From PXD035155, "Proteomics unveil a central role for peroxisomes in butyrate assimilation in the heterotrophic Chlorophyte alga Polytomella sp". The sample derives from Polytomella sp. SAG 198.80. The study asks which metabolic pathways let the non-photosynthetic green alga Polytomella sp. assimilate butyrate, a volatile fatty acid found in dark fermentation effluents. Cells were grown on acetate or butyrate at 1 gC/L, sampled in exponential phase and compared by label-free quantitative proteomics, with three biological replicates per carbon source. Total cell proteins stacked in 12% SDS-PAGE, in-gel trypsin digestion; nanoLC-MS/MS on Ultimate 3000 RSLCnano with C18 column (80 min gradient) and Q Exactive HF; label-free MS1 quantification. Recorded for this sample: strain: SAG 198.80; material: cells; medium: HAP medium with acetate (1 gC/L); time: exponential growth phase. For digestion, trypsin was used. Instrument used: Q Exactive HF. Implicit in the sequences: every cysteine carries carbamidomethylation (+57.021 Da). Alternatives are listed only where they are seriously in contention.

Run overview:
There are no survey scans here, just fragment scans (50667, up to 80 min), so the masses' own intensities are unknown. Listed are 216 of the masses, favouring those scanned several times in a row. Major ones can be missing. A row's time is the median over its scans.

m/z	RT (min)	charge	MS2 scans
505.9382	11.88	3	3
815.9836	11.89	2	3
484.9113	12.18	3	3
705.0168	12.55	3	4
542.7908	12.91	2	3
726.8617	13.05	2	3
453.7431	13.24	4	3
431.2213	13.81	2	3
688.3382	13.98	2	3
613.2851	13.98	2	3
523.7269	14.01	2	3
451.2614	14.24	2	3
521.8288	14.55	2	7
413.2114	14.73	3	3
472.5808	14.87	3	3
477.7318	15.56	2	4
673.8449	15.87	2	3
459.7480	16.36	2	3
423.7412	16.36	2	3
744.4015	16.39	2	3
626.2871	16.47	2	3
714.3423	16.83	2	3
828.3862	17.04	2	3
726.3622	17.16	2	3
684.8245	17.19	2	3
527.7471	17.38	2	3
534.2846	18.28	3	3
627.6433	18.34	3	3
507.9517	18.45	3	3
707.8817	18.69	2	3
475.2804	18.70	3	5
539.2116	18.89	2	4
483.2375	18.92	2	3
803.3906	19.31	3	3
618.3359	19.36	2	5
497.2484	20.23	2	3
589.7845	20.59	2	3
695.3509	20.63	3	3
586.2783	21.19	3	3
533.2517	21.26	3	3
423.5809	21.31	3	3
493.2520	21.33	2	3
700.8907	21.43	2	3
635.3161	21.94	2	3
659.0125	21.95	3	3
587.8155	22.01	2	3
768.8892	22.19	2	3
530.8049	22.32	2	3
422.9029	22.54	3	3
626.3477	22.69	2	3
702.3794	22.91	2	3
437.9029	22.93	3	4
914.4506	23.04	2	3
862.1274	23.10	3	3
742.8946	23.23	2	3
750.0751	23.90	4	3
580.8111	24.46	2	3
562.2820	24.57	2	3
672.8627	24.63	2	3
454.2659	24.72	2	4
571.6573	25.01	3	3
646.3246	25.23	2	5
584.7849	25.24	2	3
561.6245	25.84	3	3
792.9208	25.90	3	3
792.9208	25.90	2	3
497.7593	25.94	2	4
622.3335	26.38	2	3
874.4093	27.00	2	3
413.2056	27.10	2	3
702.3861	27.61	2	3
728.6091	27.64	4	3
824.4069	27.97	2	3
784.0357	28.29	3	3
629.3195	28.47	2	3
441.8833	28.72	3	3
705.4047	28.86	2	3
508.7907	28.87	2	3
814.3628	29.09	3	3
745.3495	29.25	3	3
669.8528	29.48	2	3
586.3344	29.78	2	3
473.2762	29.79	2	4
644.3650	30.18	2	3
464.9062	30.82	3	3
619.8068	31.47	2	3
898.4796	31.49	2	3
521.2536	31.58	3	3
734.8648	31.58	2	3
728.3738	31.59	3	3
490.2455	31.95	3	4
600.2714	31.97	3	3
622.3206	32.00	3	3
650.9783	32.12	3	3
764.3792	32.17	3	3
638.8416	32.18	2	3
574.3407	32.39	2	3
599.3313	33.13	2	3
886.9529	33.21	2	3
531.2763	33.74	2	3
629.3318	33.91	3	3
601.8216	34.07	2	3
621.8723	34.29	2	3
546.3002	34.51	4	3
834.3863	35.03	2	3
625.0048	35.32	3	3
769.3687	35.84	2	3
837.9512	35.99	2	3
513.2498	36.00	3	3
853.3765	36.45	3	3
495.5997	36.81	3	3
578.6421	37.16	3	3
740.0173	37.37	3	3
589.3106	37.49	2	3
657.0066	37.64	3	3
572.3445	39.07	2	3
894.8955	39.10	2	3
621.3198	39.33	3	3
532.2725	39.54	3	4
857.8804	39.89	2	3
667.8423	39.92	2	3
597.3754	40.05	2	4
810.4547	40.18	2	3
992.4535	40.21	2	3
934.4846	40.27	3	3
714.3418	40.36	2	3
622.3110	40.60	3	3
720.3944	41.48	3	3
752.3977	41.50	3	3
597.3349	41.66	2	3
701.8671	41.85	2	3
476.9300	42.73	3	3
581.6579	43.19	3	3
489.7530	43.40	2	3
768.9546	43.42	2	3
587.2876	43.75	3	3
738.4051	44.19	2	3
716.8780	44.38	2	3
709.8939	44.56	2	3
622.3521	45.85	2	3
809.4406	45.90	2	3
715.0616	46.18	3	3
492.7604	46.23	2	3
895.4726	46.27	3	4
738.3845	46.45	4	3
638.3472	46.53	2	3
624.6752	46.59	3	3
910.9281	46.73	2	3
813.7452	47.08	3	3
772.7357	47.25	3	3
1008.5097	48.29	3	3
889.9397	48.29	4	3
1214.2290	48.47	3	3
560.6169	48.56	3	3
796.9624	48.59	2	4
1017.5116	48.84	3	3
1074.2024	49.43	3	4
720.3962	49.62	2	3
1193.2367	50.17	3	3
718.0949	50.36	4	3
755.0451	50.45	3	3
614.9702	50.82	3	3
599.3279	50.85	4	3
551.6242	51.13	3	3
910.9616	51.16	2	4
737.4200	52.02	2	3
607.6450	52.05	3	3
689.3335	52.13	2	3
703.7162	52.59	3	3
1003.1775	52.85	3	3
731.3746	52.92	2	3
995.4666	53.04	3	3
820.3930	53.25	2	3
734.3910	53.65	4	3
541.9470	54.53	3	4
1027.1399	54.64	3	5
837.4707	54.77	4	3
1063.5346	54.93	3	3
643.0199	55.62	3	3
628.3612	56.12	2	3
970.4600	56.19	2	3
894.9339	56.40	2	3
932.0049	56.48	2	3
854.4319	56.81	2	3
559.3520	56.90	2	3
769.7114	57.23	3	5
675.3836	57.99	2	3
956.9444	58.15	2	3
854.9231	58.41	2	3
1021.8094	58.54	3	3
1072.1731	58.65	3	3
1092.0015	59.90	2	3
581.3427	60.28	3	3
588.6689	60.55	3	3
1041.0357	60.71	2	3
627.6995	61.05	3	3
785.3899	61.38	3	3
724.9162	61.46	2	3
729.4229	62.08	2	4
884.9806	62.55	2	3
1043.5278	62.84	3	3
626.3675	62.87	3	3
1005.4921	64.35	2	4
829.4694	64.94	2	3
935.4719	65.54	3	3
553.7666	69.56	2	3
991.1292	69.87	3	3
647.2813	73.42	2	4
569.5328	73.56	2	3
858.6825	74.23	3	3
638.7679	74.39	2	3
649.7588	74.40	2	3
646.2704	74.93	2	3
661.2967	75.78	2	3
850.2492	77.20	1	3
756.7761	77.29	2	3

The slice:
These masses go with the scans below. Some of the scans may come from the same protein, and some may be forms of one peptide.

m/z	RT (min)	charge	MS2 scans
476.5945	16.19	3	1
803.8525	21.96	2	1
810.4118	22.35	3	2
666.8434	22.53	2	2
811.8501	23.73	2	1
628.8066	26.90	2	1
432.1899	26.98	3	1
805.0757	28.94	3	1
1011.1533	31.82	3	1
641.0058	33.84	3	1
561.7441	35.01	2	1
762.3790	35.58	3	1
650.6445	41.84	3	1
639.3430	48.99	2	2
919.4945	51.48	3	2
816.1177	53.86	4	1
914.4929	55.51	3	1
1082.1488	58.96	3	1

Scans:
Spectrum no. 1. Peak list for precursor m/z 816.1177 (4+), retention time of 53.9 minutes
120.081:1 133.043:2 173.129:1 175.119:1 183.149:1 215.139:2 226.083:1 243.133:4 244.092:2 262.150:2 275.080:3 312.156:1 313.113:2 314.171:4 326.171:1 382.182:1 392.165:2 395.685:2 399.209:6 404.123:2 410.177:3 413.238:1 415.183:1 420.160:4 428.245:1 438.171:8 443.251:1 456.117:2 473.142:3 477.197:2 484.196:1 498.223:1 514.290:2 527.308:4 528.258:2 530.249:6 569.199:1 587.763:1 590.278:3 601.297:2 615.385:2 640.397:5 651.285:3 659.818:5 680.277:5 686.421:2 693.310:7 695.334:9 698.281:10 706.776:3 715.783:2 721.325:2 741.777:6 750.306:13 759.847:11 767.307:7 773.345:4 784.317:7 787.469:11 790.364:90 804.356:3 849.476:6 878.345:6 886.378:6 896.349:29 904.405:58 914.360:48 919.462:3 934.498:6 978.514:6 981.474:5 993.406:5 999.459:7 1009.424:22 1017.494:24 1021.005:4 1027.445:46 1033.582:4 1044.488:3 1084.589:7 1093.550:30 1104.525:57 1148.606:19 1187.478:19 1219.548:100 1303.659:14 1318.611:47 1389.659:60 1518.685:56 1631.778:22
Fragment assignments:
133.043  immonium C(cam)
175.119  y1
215.139  EI-CO internal
226.083  b2-H2O
243.133  EI internal
244.092  b2
262.150  y2
275.080  CN internal
314.171  IEA internal
382.182  y3-NH3
392.165  PYM internal
395.685  y6++
399.209  y3
404.123  CNE internal
410.177  a4
413.238  IEAV internal
415.183  EAVD internal
420.160  b4-H2O
438.171  b4
443.251  ESII internal
477.197  PYSE internal
530.249  y4
590.278  PYSEI internal
659.818  y11++
680.277  b6-H2O
693.310  y5
695.334  y12++
698.281  b6
706.776  b12-H2O++
715.783  b12++
750.306  PYSEIC internal
759.847  y13++
767.307  b7-H2O
773.345  y6-NH3
790.364  y6
896.349  b8-H2O
904.405  y7
914.360  b8
1009.424  b9-H2O
1017.494  y8
1027.445  b9
1104.525  y9
1187.478  b10
1219.548  y10
1318.611  y11
1389.659  y12
1518.685  y13
1631.778  y14
Proposed peptide: ENGHPYSEICNESIIEAVDSLNPYMHSR [confident, 99%]
From: Acetohydroxy-acid reductoisomerase (PPAR00522_LOCUS1196, A0A7S0UNF4, Polytomella parva)

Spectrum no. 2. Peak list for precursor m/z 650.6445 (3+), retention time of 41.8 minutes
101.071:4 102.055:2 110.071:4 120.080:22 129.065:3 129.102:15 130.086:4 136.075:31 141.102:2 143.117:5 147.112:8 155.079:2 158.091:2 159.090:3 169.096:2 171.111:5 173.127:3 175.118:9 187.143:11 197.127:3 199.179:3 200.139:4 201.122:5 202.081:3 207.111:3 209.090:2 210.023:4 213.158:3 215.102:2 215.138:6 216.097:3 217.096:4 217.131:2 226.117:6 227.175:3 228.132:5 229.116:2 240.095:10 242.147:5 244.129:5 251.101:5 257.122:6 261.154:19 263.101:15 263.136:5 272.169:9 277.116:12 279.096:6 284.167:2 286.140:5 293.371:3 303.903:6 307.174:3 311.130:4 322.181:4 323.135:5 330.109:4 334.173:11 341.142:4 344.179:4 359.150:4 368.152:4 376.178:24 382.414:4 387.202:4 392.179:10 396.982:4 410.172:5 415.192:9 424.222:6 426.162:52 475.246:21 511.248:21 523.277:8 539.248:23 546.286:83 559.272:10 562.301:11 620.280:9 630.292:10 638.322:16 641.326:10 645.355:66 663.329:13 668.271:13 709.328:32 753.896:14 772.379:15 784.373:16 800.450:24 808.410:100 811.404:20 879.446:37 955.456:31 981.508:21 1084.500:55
Fragment assignments:
101.071  immonium Q
102.055  immonium E
120.080  immonium F
129.102  y1-H2O
130.086  y1-NH3
136.075  immonium Y
143.117  VA-CO internal
147.112  y1
171.111  VA internal
215.102  VD internal
244.129  y2-NH3
251.101  DY-CO internal
257.122  QQ internal
261.154  y2
263.101  b2
263.136  YV internal
277.116  FE internal
279.096  DY internal
286.140  AVD internal
334.173  AYV internal
359.150  y3-NH3
376.178  y3
392.179  DYI internal
424.222  YIF internal
426.162  b3
475.246  y4
511.248  a4
539.248  b4
546.286  y5
559.272  y10-H2O++
645.355  y6
808.410  y7
879.446  y8
Proposed peptide: FDYIFEQQAYVAVDNK [confident, 99%]
From: Acetohydroxy-acid reductoisomerase (PPAR00522_LOCUS1196, A0A7S0UNF4, Polytomella parva)

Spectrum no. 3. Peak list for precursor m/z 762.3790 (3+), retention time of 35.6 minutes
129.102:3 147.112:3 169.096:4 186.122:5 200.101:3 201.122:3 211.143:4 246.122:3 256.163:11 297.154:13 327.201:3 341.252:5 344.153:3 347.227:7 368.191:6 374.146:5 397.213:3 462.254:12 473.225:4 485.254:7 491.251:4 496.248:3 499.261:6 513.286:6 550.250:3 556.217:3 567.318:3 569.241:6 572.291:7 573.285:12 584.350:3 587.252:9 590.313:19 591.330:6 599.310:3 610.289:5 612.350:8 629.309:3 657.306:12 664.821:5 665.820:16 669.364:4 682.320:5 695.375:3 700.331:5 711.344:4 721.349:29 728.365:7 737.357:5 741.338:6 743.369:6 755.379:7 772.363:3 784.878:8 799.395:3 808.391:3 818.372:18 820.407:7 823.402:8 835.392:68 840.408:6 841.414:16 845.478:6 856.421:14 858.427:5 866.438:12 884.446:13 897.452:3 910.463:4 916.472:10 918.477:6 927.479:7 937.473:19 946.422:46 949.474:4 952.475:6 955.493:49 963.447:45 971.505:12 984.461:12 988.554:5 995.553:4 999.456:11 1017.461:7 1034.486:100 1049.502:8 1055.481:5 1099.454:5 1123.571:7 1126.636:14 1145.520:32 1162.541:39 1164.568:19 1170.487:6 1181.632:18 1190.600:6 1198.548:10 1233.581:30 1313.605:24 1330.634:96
Fragment assignments:
129.102  a2
147.112  y1
169.096  AP internal
200.101  QA internal
201.122  SL internal
256.163  b3
297.154  QAP internal
327.201  GVIG internal
344.153  GSQA internal
347.227  y3
368.191  QAPA internal
374.146  QNM internal
462.254  y4
473.225  y8-H2O++
496.248  PAQAQ internal
573.285  y5-NH3
584.350  a6
590.313  y5
610.289  PAQAQN internal
612.350  b6
657.306  y12-NH3++
665.820  y12++
669.364  b7
721.349  y6
818.372  y7-NH3
835.392  y7
866.438  b9-H2O
884.446  b9
937.473  b10-H2O
946.422  y8-NH3
955.493  b10
963.447  y8
1017.461  y9-NH3
1034.486  y9
1123.571  b12
1145.520  y10-NH3
1162.541  y10
1233.581  y11
1313.605  y12-NH3
1330.634  y12
Proposed peptide: VGVIGWGSQAPAQAQNMQDSLK [confident, 99%]
From: Acetohydroxy-acid reductoisomerase (PPAR00522_LOCUS1196, A0A7S0UNF4, Polytomella parva)

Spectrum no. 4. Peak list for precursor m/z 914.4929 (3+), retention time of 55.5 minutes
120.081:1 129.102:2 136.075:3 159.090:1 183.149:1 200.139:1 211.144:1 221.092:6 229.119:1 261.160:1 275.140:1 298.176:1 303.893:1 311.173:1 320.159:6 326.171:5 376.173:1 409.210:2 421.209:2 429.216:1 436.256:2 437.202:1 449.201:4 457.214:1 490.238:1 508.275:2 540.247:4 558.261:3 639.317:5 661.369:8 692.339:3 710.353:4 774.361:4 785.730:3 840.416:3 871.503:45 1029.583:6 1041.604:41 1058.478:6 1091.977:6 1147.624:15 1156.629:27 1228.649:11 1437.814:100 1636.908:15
Fragment assignments:
129.102  y1-H2O
136.075  immonium Y
183.149  PL-CO internal
200.139  AK internal
211.144  PL internal
221.092  b2
229.119  VE internal
320.159  b3
326.171  VEP internal
421.209  a4
436.256  y8++
449.201  b4
661.369  y6
774.361  b7
871.503  y8
1041.604  y10
1156.629  y11
1437.814  y14
Proposed peptide: YGVEPDIMTVAKPLAN[+0.9840]GLPIGACLLK [fairly confident, 90%]
From: Acetylornithine aminotransferase (A6XGV6, Polytomella parva)

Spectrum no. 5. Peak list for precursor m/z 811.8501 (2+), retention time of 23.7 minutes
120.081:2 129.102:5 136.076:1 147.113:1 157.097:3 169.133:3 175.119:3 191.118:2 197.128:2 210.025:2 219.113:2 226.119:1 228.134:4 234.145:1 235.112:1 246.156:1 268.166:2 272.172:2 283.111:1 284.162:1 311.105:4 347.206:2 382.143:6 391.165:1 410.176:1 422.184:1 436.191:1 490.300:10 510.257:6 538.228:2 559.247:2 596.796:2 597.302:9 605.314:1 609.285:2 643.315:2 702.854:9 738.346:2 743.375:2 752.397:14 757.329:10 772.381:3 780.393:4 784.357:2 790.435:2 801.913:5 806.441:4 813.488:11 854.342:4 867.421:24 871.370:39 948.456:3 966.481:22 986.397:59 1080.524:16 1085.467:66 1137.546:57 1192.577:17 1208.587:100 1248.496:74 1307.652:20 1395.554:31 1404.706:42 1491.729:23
Fragment assignments:
120.081  immonium F
129.102  a2
136.076  immonium Y
157.097  b2
175.119  y1
191.118  AF-CO internal
219.113  AF internal
228.134  b3
246.156  y2
283.111  FM[+31.9898]-CO internal
311.105  FM[+31.9898] internal
347.206  y3
382.143  AFM[+31.9898] internal
410.176  FM[+31.9898]V internal
436.191  y7++
538.228  b5
597.302  y5
757.329  y6
854.342  y7-NH3
871.370  y7
986.397  y8
1085.467  y9
1248.496  y10
1395.554  y11
Proposed peptide: GVAFM[+31.9898]VDNCSYTAR [fairly confident, 90%]
From: Acetohydroxy-acid reductoisomerase (PPAR00522_LOCUS1196, A0A7S0UNF4, Polytomella parva)

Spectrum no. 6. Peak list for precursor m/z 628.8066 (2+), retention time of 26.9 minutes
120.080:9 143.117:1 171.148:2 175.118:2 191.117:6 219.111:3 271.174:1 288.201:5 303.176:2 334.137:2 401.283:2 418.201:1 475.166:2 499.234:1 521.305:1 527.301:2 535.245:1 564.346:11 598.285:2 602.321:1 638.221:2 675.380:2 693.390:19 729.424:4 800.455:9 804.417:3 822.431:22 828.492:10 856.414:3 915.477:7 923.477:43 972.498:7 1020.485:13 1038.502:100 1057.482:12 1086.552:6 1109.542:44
Fragment assignments:
120.080  immonium F
175.118  y1
191.117  a2
219.111  b2
271.174  y2-NH3
288.201  y2
334.137  b3
401.283  y3
475.166  DTEE internal
564.346  y4
675.380  y5-H2O
693.390  y5
804.417  y6-H2O
822.431  y6
923.477  y7
1020.485  y8-H2O
1038.502  y8
1109.542  y9
Proposed peptide: FADTEEYIIR [confident, 99%]
From: Acetohydroxy-acid reductoisomerase (PPAR00522_LOCUS1196, A0A7S0UNF4, Polytomella parva)

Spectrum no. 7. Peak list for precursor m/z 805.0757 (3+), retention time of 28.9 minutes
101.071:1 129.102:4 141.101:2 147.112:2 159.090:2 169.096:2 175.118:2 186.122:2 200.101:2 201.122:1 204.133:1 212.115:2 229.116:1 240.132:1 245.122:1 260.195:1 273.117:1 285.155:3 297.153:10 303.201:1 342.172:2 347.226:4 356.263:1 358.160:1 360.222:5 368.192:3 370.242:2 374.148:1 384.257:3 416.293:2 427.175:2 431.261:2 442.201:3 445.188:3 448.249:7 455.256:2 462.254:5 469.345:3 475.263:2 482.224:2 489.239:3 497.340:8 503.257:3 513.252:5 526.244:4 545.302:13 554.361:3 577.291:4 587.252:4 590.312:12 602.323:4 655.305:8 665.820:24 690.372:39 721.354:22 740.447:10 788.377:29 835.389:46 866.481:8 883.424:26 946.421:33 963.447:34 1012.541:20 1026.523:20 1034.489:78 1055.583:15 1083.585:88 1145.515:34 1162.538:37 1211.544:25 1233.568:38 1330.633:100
Against scan 3, this peptide measures about 128.09 Da heavier. Recurring here: scan 3's y6, y7, y8, y9, y10, y11, y12 and y12++. Shifted by that mass: that scan's b3 to 384.257 (b4 here), b6 to 740.447 (b7 here), b9 to 1012.541 (b10 here), b10 to 1083.585 (b11 here).
Fragment assignments:
101.071  immonium Q
129.102  y1-H2O
141.101  AP-CO internal
147.112  y1
159.090  immonium W
169.096  AP internal
200.101  QA internal
201.122  SL internal
240.132  APA internal
260.195  y2
273.117  GSQ internal
297.153  QAP internal
347.226  y3
356.263  a4
368.192  QAPA internal
374.148  QNM internal
384.257  b4
442.201  QAQN internal
462.254  y4
469.345  a5
482.224  y8++
497.340  b5
554.361  b6
590.312  y5
665.820  y12++
690.372  b14++
721.354  y6
740.447  b7
835.389  y7
866.481  b9-H2O
946.421  y8-NH3
963.447  y8
1012.541  b10
1034.489  y9
1083.585  b11
1145.515  y10-NH3
1162.538  y10
1233.568  y11
1330.633  y12
Proposed peptide: KVGVIGWGSQAPAQAQNMQDSLK [confident, 99%]
From: Acetohydroxy-acid reductoisomerase (PPAR00522_LOCUS1196, A0A7S0UNF4, Polytomella parva)

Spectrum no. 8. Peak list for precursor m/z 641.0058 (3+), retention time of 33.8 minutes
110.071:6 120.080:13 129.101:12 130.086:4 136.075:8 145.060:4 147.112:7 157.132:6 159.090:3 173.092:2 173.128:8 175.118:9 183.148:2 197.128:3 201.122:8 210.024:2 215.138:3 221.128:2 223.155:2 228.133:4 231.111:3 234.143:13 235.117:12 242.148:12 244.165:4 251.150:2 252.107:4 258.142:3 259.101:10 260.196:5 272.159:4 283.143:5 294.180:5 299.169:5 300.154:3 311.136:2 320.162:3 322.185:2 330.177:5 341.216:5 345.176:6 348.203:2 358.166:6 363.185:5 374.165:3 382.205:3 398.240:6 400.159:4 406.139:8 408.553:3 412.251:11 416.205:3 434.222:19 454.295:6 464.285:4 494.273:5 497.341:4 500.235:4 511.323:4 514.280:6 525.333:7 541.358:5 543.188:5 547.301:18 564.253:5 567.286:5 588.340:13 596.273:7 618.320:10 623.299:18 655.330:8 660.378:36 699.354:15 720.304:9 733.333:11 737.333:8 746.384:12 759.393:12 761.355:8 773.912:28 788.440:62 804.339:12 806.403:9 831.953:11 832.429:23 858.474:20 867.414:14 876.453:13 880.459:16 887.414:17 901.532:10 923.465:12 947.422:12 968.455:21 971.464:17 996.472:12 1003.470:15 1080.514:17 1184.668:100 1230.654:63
Fragment assignments:
110.071  immonium H
129.101  y1-H2O
130.086  y1-NH3
145.060  b2
147.112  y1
173.092  y3-H2O++
231.111  a3
234.143  y2
259.101  b3
322.185  y6-NH3++
330.177  a4
341.216  VLQ internal
345.176  y3-H2O
358.166  b4
363.185  y3
416.205  y4-H2O
434.222  y4
547.301  y5
567.286  b11++
660.378  y6
720.304  b7-NH3
737.333  b7
773.912  y14-NH3++
788.440  y7
831.953  y15++
880.459  y16-NH3++
901.532  y8
1003.470  b10-NH3
1184.668  y11
Proposed peptide: SGNVQNHPSVLQIIAESK [confident, 99%]
From: Uncharacterized protein (PPAR00522_LOCUS20235, A0A7S0VQ69, Polytomella parva)

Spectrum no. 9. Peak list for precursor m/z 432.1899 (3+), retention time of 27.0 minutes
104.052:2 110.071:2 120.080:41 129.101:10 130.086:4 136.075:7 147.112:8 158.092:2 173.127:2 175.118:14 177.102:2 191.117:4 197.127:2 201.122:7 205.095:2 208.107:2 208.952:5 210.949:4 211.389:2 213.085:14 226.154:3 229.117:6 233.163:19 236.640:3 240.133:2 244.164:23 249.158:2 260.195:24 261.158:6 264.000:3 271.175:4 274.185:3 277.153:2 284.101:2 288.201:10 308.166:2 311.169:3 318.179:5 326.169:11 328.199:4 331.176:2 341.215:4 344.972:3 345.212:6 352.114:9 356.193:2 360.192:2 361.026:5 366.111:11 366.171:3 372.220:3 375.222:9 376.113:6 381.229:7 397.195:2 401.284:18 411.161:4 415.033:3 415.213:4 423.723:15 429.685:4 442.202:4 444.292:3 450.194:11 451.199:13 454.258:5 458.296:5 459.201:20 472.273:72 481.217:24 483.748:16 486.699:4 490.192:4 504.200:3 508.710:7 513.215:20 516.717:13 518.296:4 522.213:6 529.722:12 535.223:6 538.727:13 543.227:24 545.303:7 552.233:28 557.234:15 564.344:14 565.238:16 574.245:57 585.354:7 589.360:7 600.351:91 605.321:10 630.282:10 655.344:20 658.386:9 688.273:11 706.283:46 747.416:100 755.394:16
Relative to scan 6, the neutral mass is about 37.95 Da heavier. Recurring here: that scan's y1, y2, y3 and y4.
Fragment assignments:
120.080  immonium F
136.075  immonium Y
158.092  y1-NH3
175.118  y1
191.117  a2
271.175  y2-NH3
288.201  y2
366.171  y5++
401.284  y3
481.217  y7++
529.722  y8-H2O++
538.727  y8++
564.344  y4
565.238  y9-H2O++
574.245  y9++
Proposed peptide: FADTEEYIIR with a calcium ion in place of two protons (+37.947 Da) (unlocalised) [fairly confident, 90%]
From: Acetohydroxy-acid reductoisomerase (PPAR00522_LOCUS1196, A0A7S0UNF4, Polytomella parva)

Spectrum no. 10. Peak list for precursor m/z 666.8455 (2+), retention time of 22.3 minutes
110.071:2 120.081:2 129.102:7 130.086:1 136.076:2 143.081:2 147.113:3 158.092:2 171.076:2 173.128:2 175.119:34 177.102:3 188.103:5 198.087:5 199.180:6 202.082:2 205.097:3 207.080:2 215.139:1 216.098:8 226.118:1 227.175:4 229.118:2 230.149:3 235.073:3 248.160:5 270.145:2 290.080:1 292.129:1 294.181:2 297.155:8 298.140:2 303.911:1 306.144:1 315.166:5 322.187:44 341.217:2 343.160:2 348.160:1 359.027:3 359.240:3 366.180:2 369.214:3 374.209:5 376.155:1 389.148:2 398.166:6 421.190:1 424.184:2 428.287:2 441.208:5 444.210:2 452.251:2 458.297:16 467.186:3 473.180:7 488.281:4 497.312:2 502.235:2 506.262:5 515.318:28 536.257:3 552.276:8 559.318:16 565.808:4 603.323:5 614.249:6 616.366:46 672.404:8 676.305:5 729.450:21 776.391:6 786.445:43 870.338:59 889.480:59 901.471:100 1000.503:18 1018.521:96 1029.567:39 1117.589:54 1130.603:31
Fragment assignments:
129.102  y1-H2O
130.086  y1-NH3
147.113  y1
188.103  a2
198.087  b2-H2O
215.139  IT internal
216.098  b2
229.118  VE internal
230.149  y2-H2O
248.160  y2
290.080  EC internal
297.155  b3-H2O
298.140  b3-NH3
315.166  b3
369.214  ITGP internal
389.148  VEC internal
444.210  b4
458.297  y4
497.312  y5-H2O
502.235  VECI internal
515.318  y5
616.366  y6
729.450  y7
889.480  y8
1000.503  y9-H2O
1018.521  y9
1117.589  y10
Proposed peptide: NTVECITGPLTK [confident, 99%]
From: Acetohydroxy-acid reductoisomerase (PPAR00522_LOCUS1196, A0A7S0UNF4, Polytomella parva)

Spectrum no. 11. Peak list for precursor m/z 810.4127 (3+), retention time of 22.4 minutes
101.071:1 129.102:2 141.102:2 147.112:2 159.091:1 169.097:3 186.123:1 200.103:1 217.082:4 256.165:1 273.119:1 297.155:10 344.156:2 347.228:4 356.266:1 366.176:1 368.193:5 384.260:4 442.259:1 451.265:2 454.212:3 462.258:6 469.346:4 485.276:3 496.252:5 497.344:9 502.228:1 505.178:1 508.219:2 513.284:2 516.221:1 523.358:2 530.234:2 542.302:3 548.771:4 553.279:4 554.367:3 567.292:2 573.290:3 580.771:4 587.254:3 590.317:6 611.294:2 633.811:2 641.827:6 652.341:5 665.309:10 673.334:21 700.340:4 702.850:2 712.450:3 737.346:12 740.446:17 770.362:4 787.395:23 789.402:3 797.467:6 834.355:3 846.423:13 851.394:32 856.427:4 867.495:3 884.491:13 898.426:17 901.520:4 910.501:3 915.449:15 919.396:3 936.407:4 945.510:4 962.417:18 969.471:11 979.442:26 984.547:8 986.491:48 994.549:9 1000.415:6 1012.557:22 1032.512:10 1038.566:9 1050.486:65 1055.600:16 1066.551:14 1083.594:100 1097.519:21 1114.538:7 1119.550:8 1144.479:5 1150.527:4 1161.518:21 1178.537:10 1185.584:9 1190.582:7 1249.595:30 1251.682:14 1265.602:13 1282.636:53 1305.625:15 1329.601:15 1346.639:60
Relative to scan 7, the neutral mass is about 16.01 Da heavier. Recurring here: that scan's b6, b7, b10, b11, y1, y3, y4 and y5. Moved by the same mass: scan 7's y7 to 851.394, y8 to 979.442, y9 to 1050.486, y10 to 1178.537, y11 to 1249.595.
Fragment assignments:
101.071  immonium Q
129.102  y1-H2O
141.102  AP-CO internal
147.112  y1
159.091  immonium W
169.097  AP internal
200.103  QA internal
256.165  VGV internal
273.119  GSQ internal
297.155  QAP internal
344.156  GSQA internal
347.228  y3
356.266  a4
368.193  QAPA internal
384.260  b4
462.258  y4
469.346  a5
496.252  PAQAQ internal
497.344  b5
542.302  b11++
554.367  b6
573.290  y5-NH3
580.771  y10-H2O++
590.317  y5
665.309  y12-NH3++
700.340  y13-H2O++
712.450  a7
737.346  y6
740.446  b7
787.395  y7-CH4SO
797.467  b8
834.355  y7-NH3
851.394  y7
884.491  b9
915.449  y8-CH4SO
962.417  y8-NH3
979.442  y8
986.491  y9-CH4SO
994.549  b10-H2O
1012.557  b10
1050.486  y9
1055.600  a11
1066.551  b11-NH3
1083.594  b11
1161.518  y10-NH3
1178.537  y10
1185.584  y11-CH4SO
1249.595  y11
1251.682  b13
1282.636  y12-CH4SO
1329.601  y12-NH3
1346.639  y12
Proposed peptide: KVGVIGWGSQAPAQAQNM[+15.9949]QDSLK [confident, 99%]
From: Acetohydroxy-acid reductoisomerase (PPAR00522_LOCUS1196, A0A7S0UNF4, Polytomella parva)

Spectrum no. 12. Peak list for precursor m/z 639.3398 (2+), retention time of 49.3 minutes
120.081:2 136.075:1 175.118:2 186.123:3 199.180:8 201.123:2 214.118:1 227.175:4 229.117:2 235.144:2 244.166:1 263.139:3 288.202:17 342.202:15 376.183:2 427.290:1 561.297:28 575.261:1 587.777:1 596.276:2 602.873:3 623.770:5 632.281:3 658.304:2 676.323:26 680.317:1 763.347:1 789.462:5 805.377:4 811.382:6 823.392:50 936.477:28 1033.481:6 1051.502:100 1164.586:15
Fragment assignments:
120.081  immonium F
175.118  y1
199.180  a2
201.123  LD-CO internal
227.175  b2
229.117  LD internal
342.202  b3
936.477  y8
1051.502  y9
1164.586  y10
Proposed peptide: LLDSFEGLLDR [leaning, 75%]
From: Uncharacterized protein (PPAR00522_LOCUS20235, A0A7S0VQ69, Polytomella parva), if the peptide is right

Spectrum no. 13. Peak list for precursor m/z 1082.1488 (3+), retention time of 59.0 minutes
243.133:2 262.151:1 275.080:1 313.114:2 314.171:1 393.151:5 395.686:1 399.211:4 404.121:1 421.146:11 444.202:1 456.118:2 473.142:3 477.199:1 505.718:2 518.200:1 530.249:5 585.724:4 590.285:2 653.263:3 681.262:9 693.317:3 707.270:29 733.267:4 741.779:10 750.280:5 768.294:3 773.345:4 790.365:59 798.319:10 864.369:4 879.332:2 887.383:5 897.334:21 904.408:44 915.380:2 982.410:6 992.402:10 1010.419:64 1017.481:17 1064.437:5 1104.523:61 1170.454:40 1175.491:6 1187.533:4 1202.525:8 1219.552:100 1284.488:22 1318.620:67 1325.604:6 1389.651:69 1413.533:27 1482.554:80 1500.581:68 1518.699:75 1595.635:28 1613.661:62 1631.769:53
Against scan 1, the neutral mass is about 17.02 Da lighter. The peaks in common include that scan's y7, y8, y9, y10, y11, y12, y13 and y14. Shifted by that mass: scan 1's b4 to 421.146, b6 to 681.262, b8 to 897.334, b9 to 1010.419, b10 to 1170.454.
Fragment assignments:
243.133  EI internal
262.151  y2
275.080  CN internal
314.171  IEA internal
393.151  a4
395.686  y6++
399.211  y3
404.121  b4-NH3
421.146  b4
477.199  PYSE internal
505.718  b9++
518.200  b5
530.249  y4
585.724  b10++
590.285  PYSEI internal
653.263  a6
681.262  b6
693.317  y5
707.270  b12++
741.779  b13-H2O++
750.280  b7-H2O
768.294  b7
773.345  y6-NH3
790.365  y6
798.319  b14-H2O++
879.332  b8-H2O
887.383  y7-NH3
897.334  b8
904.408  y7
992.402  b9-H2O
1010.419  b9
1017.481  y8
1104.523  y9
1170.454  b10
1202.525  y10-NH3
1219.552  y10
1284.488  b11
1318.620  y11
1389.651  y12
1413.533  b12
1482.554  b13-H2O
1500.581  b13
1518.699  y13
1595.635  b14-H2O
1613.661  b14
1631.769  y14
Proposed peptide: EN[-17.0265]GHPYSEICNESIIEAVDSLNPYMHSR [leaning, 70%]
From: Acetohydroxy-acid reductoisomerase (PPAR00522_LOCUS1196, A0A7S0UNF4, Polytomella parva), if the peptide is right

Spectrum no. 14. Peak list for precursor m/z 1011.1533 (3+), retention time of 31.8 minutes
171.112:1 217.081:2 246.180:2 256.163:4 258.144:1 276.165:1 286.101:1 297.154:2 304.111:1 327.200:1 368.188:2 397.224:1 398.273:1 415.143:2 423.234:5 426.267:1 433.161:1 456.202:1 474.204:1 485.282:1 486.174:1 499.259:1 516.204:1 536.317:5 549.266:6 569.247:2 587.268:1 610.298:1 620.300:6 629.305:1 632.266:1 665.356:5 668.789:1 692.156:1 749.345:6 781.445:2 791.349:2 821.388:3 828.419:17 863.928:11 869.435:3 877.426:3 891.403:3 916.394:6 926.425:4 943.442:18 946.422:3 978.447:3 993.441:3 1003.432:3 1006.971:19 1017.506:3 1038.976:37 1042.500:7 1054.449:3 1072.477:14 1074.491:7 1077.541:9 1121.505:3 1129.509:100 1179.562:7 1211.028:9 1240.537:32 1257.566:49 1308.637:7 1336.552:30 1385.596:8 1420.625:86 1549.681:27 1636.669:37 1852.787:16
Fragment assignments:
246.180  y2
256.163  b3
297.154  QAP internal
327.200  GVIG internal
368.188  QAPA internal
398.273  a5
426.267  b5
549.266  y5
620.300  y6
749.345  y7
791.349  y14++
877.426  y8
946.422  y17-NH3++
1038.976  y19++
1042.500  y20-CH4SO++
1074.491  y20++
1077.541  y10
1129.509  y21-H2O++
Proposed peptide: VGVIGWGSQAPAQAQNM[+15.9949]QDSLKEAGMDVK [fairly confident, 90%]
From: Acetohydroxy-acid reductoisomerase (PPAR00522_LOCUS1196, A0A7S0UNF4, Polytomella parva)

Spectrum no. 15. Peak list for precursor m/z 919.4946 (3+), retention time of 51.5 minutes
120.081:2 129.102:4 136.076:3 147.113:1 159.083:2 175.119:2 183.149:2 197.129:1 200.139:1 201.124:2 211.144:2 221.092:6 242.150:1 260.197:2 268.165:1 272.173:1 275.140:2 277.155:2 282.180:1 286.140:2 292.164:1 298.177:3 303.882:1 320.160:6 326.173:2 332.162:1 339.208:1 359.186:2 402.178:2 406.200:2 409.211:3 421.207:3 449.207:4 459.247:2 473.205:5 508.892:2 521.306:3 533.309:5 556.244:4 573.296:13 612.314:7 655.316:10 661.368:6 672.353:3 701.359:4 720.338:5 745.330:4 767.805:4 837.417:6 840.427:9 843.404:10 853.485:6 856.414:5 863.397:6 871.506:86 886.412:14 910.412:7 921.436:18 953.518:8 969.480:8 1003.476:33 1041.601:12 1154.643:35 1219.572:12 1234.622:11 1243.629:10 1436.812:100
Relative to scan 4, this peptide measures about 15.01 Da heavier. Recurring here: that scan's b2, b3, b4, y6, y8 and y10.
Fragment assignments:
129.102  y1-H2O
136.076  immonium Y
147.113  y1
183.149  PL-CO internal
200.139  AK internal
201.124  TV internal
211.144  PL internal
221.092  b2
242.150  IGA internal
260.197  y2
268.165  GLP internal
282.180  PLA internal
286.140  GVE internal
292.164  a3
320.160  b3
326.173  VEP internal
402.178  IGAC internal
421.207  a4
449.207  b4
473.205  PDIM[+15.9949] internal
521.306  y10++
533.309  y4
612.314  PIGACL internal
661.368  y6
871.506  y8
1041.601  y10
1154.643  y22++
1436.812  y14
Proposed peptide: YGVEPDIM[+15.9949]TVAKPLANGLPIGACLLK [fairly confident, 90%]
From: Acetylornithine aminotransferase (A6XGV6, Polytomella parva)

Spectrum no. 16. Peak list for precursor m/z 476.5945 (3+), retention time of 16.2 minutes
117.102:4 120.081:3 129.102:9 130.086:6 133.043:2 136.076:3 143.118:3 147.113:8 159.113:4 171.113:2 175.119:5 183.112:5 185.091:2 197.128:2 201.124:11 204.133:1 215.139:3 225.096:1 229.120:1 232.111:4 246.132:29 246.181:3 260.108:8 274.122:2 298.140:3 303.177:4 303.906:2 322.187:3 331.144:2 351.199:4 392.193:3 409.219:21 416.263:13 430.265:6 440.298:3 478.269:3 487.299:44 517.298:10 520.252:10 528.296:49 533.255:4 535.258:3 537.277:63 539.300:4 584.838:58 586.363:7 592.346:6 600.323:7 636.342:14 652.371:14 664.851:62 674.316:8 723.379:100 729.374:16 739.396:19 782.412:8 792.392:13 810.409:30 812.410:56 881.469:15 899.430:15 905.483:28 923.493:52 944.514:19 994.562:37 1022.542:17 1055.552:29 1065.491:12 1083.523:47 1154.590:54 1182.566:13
Fragment assignments:
129.102  y1-H2O
130.086  y1-NH3
133.043  immonium C(cam)
147.113  y1
232.111  a2
246.181  y2
260.108  b2
331.144  CIG internal
430.265  y4
440.298  IGLR internal
517.298  y5
528.296  y10++
584.838  y11++
664.851  y12++
729.374  y7
Proposed peptide: VCIGLRPDSPSVK [confident, 99%]
From: Acetohydroxy-acid reductoisomerase (PPAR00522_LOCUS1196, A0A7S0UNF4, Polytomella parva)

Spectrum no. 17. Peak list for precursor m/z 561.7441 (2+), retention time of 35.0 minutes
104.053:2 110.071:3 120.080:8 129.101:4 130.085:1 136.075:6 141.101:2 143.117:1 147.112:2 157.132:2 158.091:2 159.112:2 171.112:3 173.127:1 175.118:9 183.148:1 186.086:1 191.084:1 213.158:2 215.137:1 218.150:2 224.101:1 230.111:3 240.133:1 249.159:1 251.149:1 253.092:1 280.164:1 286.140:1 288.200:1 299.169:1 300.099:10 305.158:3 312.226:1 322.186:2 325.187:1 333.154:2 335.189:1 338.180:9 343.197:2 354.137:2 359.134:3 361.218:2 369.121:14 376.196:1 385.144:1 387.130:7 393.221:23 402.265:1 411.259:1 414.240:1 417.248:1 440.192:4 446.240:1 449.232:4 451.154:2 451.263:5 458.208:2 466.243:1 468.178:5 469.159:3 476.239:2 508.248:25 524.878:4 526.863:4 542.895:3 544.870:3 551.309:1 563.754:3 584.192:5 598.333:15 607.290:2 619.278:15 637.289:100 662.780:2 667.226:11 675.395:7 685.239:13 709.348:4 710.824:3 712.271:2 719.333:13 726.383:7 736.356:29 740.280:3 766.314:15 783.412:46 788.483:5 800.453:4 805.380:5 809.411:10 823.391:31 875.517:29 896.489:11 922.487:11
Fragment assignments:
104.053  immonium M
120.080  immonium F
158.091  y1-NH3
175.118  y1
300.099  b3
305.158  y2-NH3
322.186  y2
359.134  a4
369.121  b4-H2O
376.196  y3-NH3
387.130  b4
393.221  y3
508.248  y4
619.278  y5-H2O
637.289  y5
719.333  y6-NH3
736.356  y6
805.380  y7-H2O
823.391  y7
Proposed peptide: [-17.0265]-QGMSVEDAFR [confident, 99%]
From: Acetohydroxy-acid reductoisomerase (PPAR00522_LOCUS1196, A0A7S0UNF4, Polytomella parva)

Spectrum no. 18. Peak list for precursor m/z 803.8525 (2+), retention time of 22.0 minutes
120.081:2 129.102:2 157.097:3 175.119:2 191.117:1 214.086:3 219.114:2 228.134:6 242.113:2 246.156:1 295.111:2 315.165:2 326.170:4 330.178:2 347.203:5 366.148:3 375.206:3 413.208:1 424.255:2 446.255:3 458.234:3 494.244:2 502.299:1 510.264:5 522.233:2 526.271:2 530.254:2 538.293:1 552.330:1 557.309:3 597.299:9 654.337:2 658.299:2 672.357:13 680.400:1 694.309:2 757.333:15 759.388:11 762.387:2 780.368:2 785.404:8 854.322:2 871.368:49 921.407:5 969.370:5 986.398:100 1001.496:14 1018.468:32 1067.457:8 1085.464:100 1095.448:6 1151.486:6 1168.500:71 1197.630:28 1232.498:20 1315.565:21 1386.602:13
Relative to scan 5, this peptide measures about 16.00 Da lighter. Recurring here: scan 5's y1, y2, y3, y5, y6, y7, y8 and y9. Shifted by that mass: scan 5's b5 to 522.233, y10 to 1232.498.
Fragment assignments:
120.081  immonium F
129.102  a2
157.097  b2
175.119  y1
191.117  AF-CO internal
219.114  AF internal
228.134  b3
246.156  y2
295.111  FM[+15.9949] internal
330.178  y3-NH3
347.203  y3
366.148  AFM[+15.9949] internal
375.206  b4
494.244  a5
510.264  y4
522.233  b5
557.309  b6-CH4SO
597.299  y5
757.333  y6
871.368  y7
969.370  y8-NH3
986.398  y8
1067.457  y9-H2O
1085.464  y9
1168.500  y10-CH4SO
1232.498  y10
1315.565  y11-CH4SO
1386.602  y12-CH4SO
Proposed peptide: GVAFM[+15.9949]VDNCSYTAR [confident, 99%]
From: Acetohydroxy-acid reductoisomerase (PPAR00522_LOCUS1196, A0A7S0UNF4, Polytomella parva)
Looks chimeric with: STAAQAKPVQVQPVEISPEVAEK (3+, m/z 802.77): b6 530.254, y6 672.357, y7 759.388, y11 1197.630

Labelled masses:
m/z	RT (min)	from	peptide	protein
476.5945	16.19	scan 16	VCIGLRPDSPSVK	Acetohydroxy-acid reductoisomerase (A0A7S0UNF4)
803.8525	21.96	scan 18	GVAFM[+15.9949]VDNCSYTAR	Acetohydroxy-acid reductoisomerase (A0A7S0UNF4)
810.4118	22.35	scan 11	KVGVIGWGSQAPAQAQNM[+15.9949]QDSLK	Acetohydroxy-acid reductoisomerase (A0A7S0UNF4)
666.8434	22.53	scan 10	NTVECITGPLTK	Acetohydroxy-acid reductoisomerase (A0A7S0UNF4)
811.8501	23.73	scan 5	GVAFM[+31.9898]VDNCSYTAR	Acetohydroxy-acid reductoisomerase (A0A7S0UNF4)
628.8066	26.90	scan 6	FADTEEYIIR	Acetohydroxy-acid reductoisomerase (A0A7S0UNF4)
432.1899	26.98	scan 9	FADTEEYIIR with a calcium ion in place of two protons (+37.947 Da) (unlocalised)	Acetohydroxy-acid reductoisomerase (A0A7S0UNF4)
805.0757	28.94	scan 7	KVGVIGWGSQAPAQAQNMQDSLK	Acetohydroxy-acid reductoisomerase (A0A7S0UNF4)
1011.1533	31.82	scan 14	VGVIGWGSQAPAQAQNM[+15.9949]QDSLKEAGMDVK	Acetohydroxy-acid reductoisomerase (A0A7S0UNF4)
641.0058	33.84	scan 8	SGNVQNHPSVLQIIAESK	Uncharacterized protein (A0A7S0VQ69)
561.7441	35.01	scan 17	[-17.0265]-QGMSVEDAFR	Acetohydroxy-acid reductoisomerase (A0A7S0UNF4)
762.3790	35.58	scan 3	VGVIGWGSQAPAQAQNMQDSLK	Acetohydroxy-acid reductoisomerase (A0A7S0UNF4)
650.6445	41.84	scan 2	FDYIFEQQAYVAVDNK	Acetohydroxy-acid reductoisomerase (A0A7S0UNF4)
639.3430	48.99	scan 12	LLDSFEGLLDR (uncertain)	Uncharacterized protein (A0A7S0VQ69), if the peptide is right
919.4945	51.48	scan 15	YGVEPDIM[+15.9949]TVAKPLANGLPIGACLLK	Acetylornithine aminotransferase (A6XGV6)
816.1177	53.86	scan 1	ENGHPYSEICNESIIEAVDSLNPYMHSR	Acetohydroxy-acid reductoisomerase (A0A7S0UNF4)
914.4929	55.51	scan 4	YGVEPDIMTVAKPLAN[+0.9840]GLPIGACLLK	Acetylornithine aminotransferase (A6XGV6)
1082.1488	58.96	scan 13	EN[-17.0265]GHPYSEICNESIIEAVDSLNPYMHSR (uncertain)	Acetohydroxy-acid reductoisomerase (A0A7S0UNF4), if the peptide is right

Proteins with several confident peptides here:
- Scans 1, 2, 3, 5, 6, 7, 9, 10, 11, 14, 16, 17 and 18: 10 peptides of Acetohydroxy-acid reductoisomerase (PPAR00522_LOCUS1196, A0A7S0UNF4, Polytomella parva). These scans cover residues 63-72, 90-132, 304-325, 437-478 and 488-503 of its 560 residues. Scan 13 may belong here too.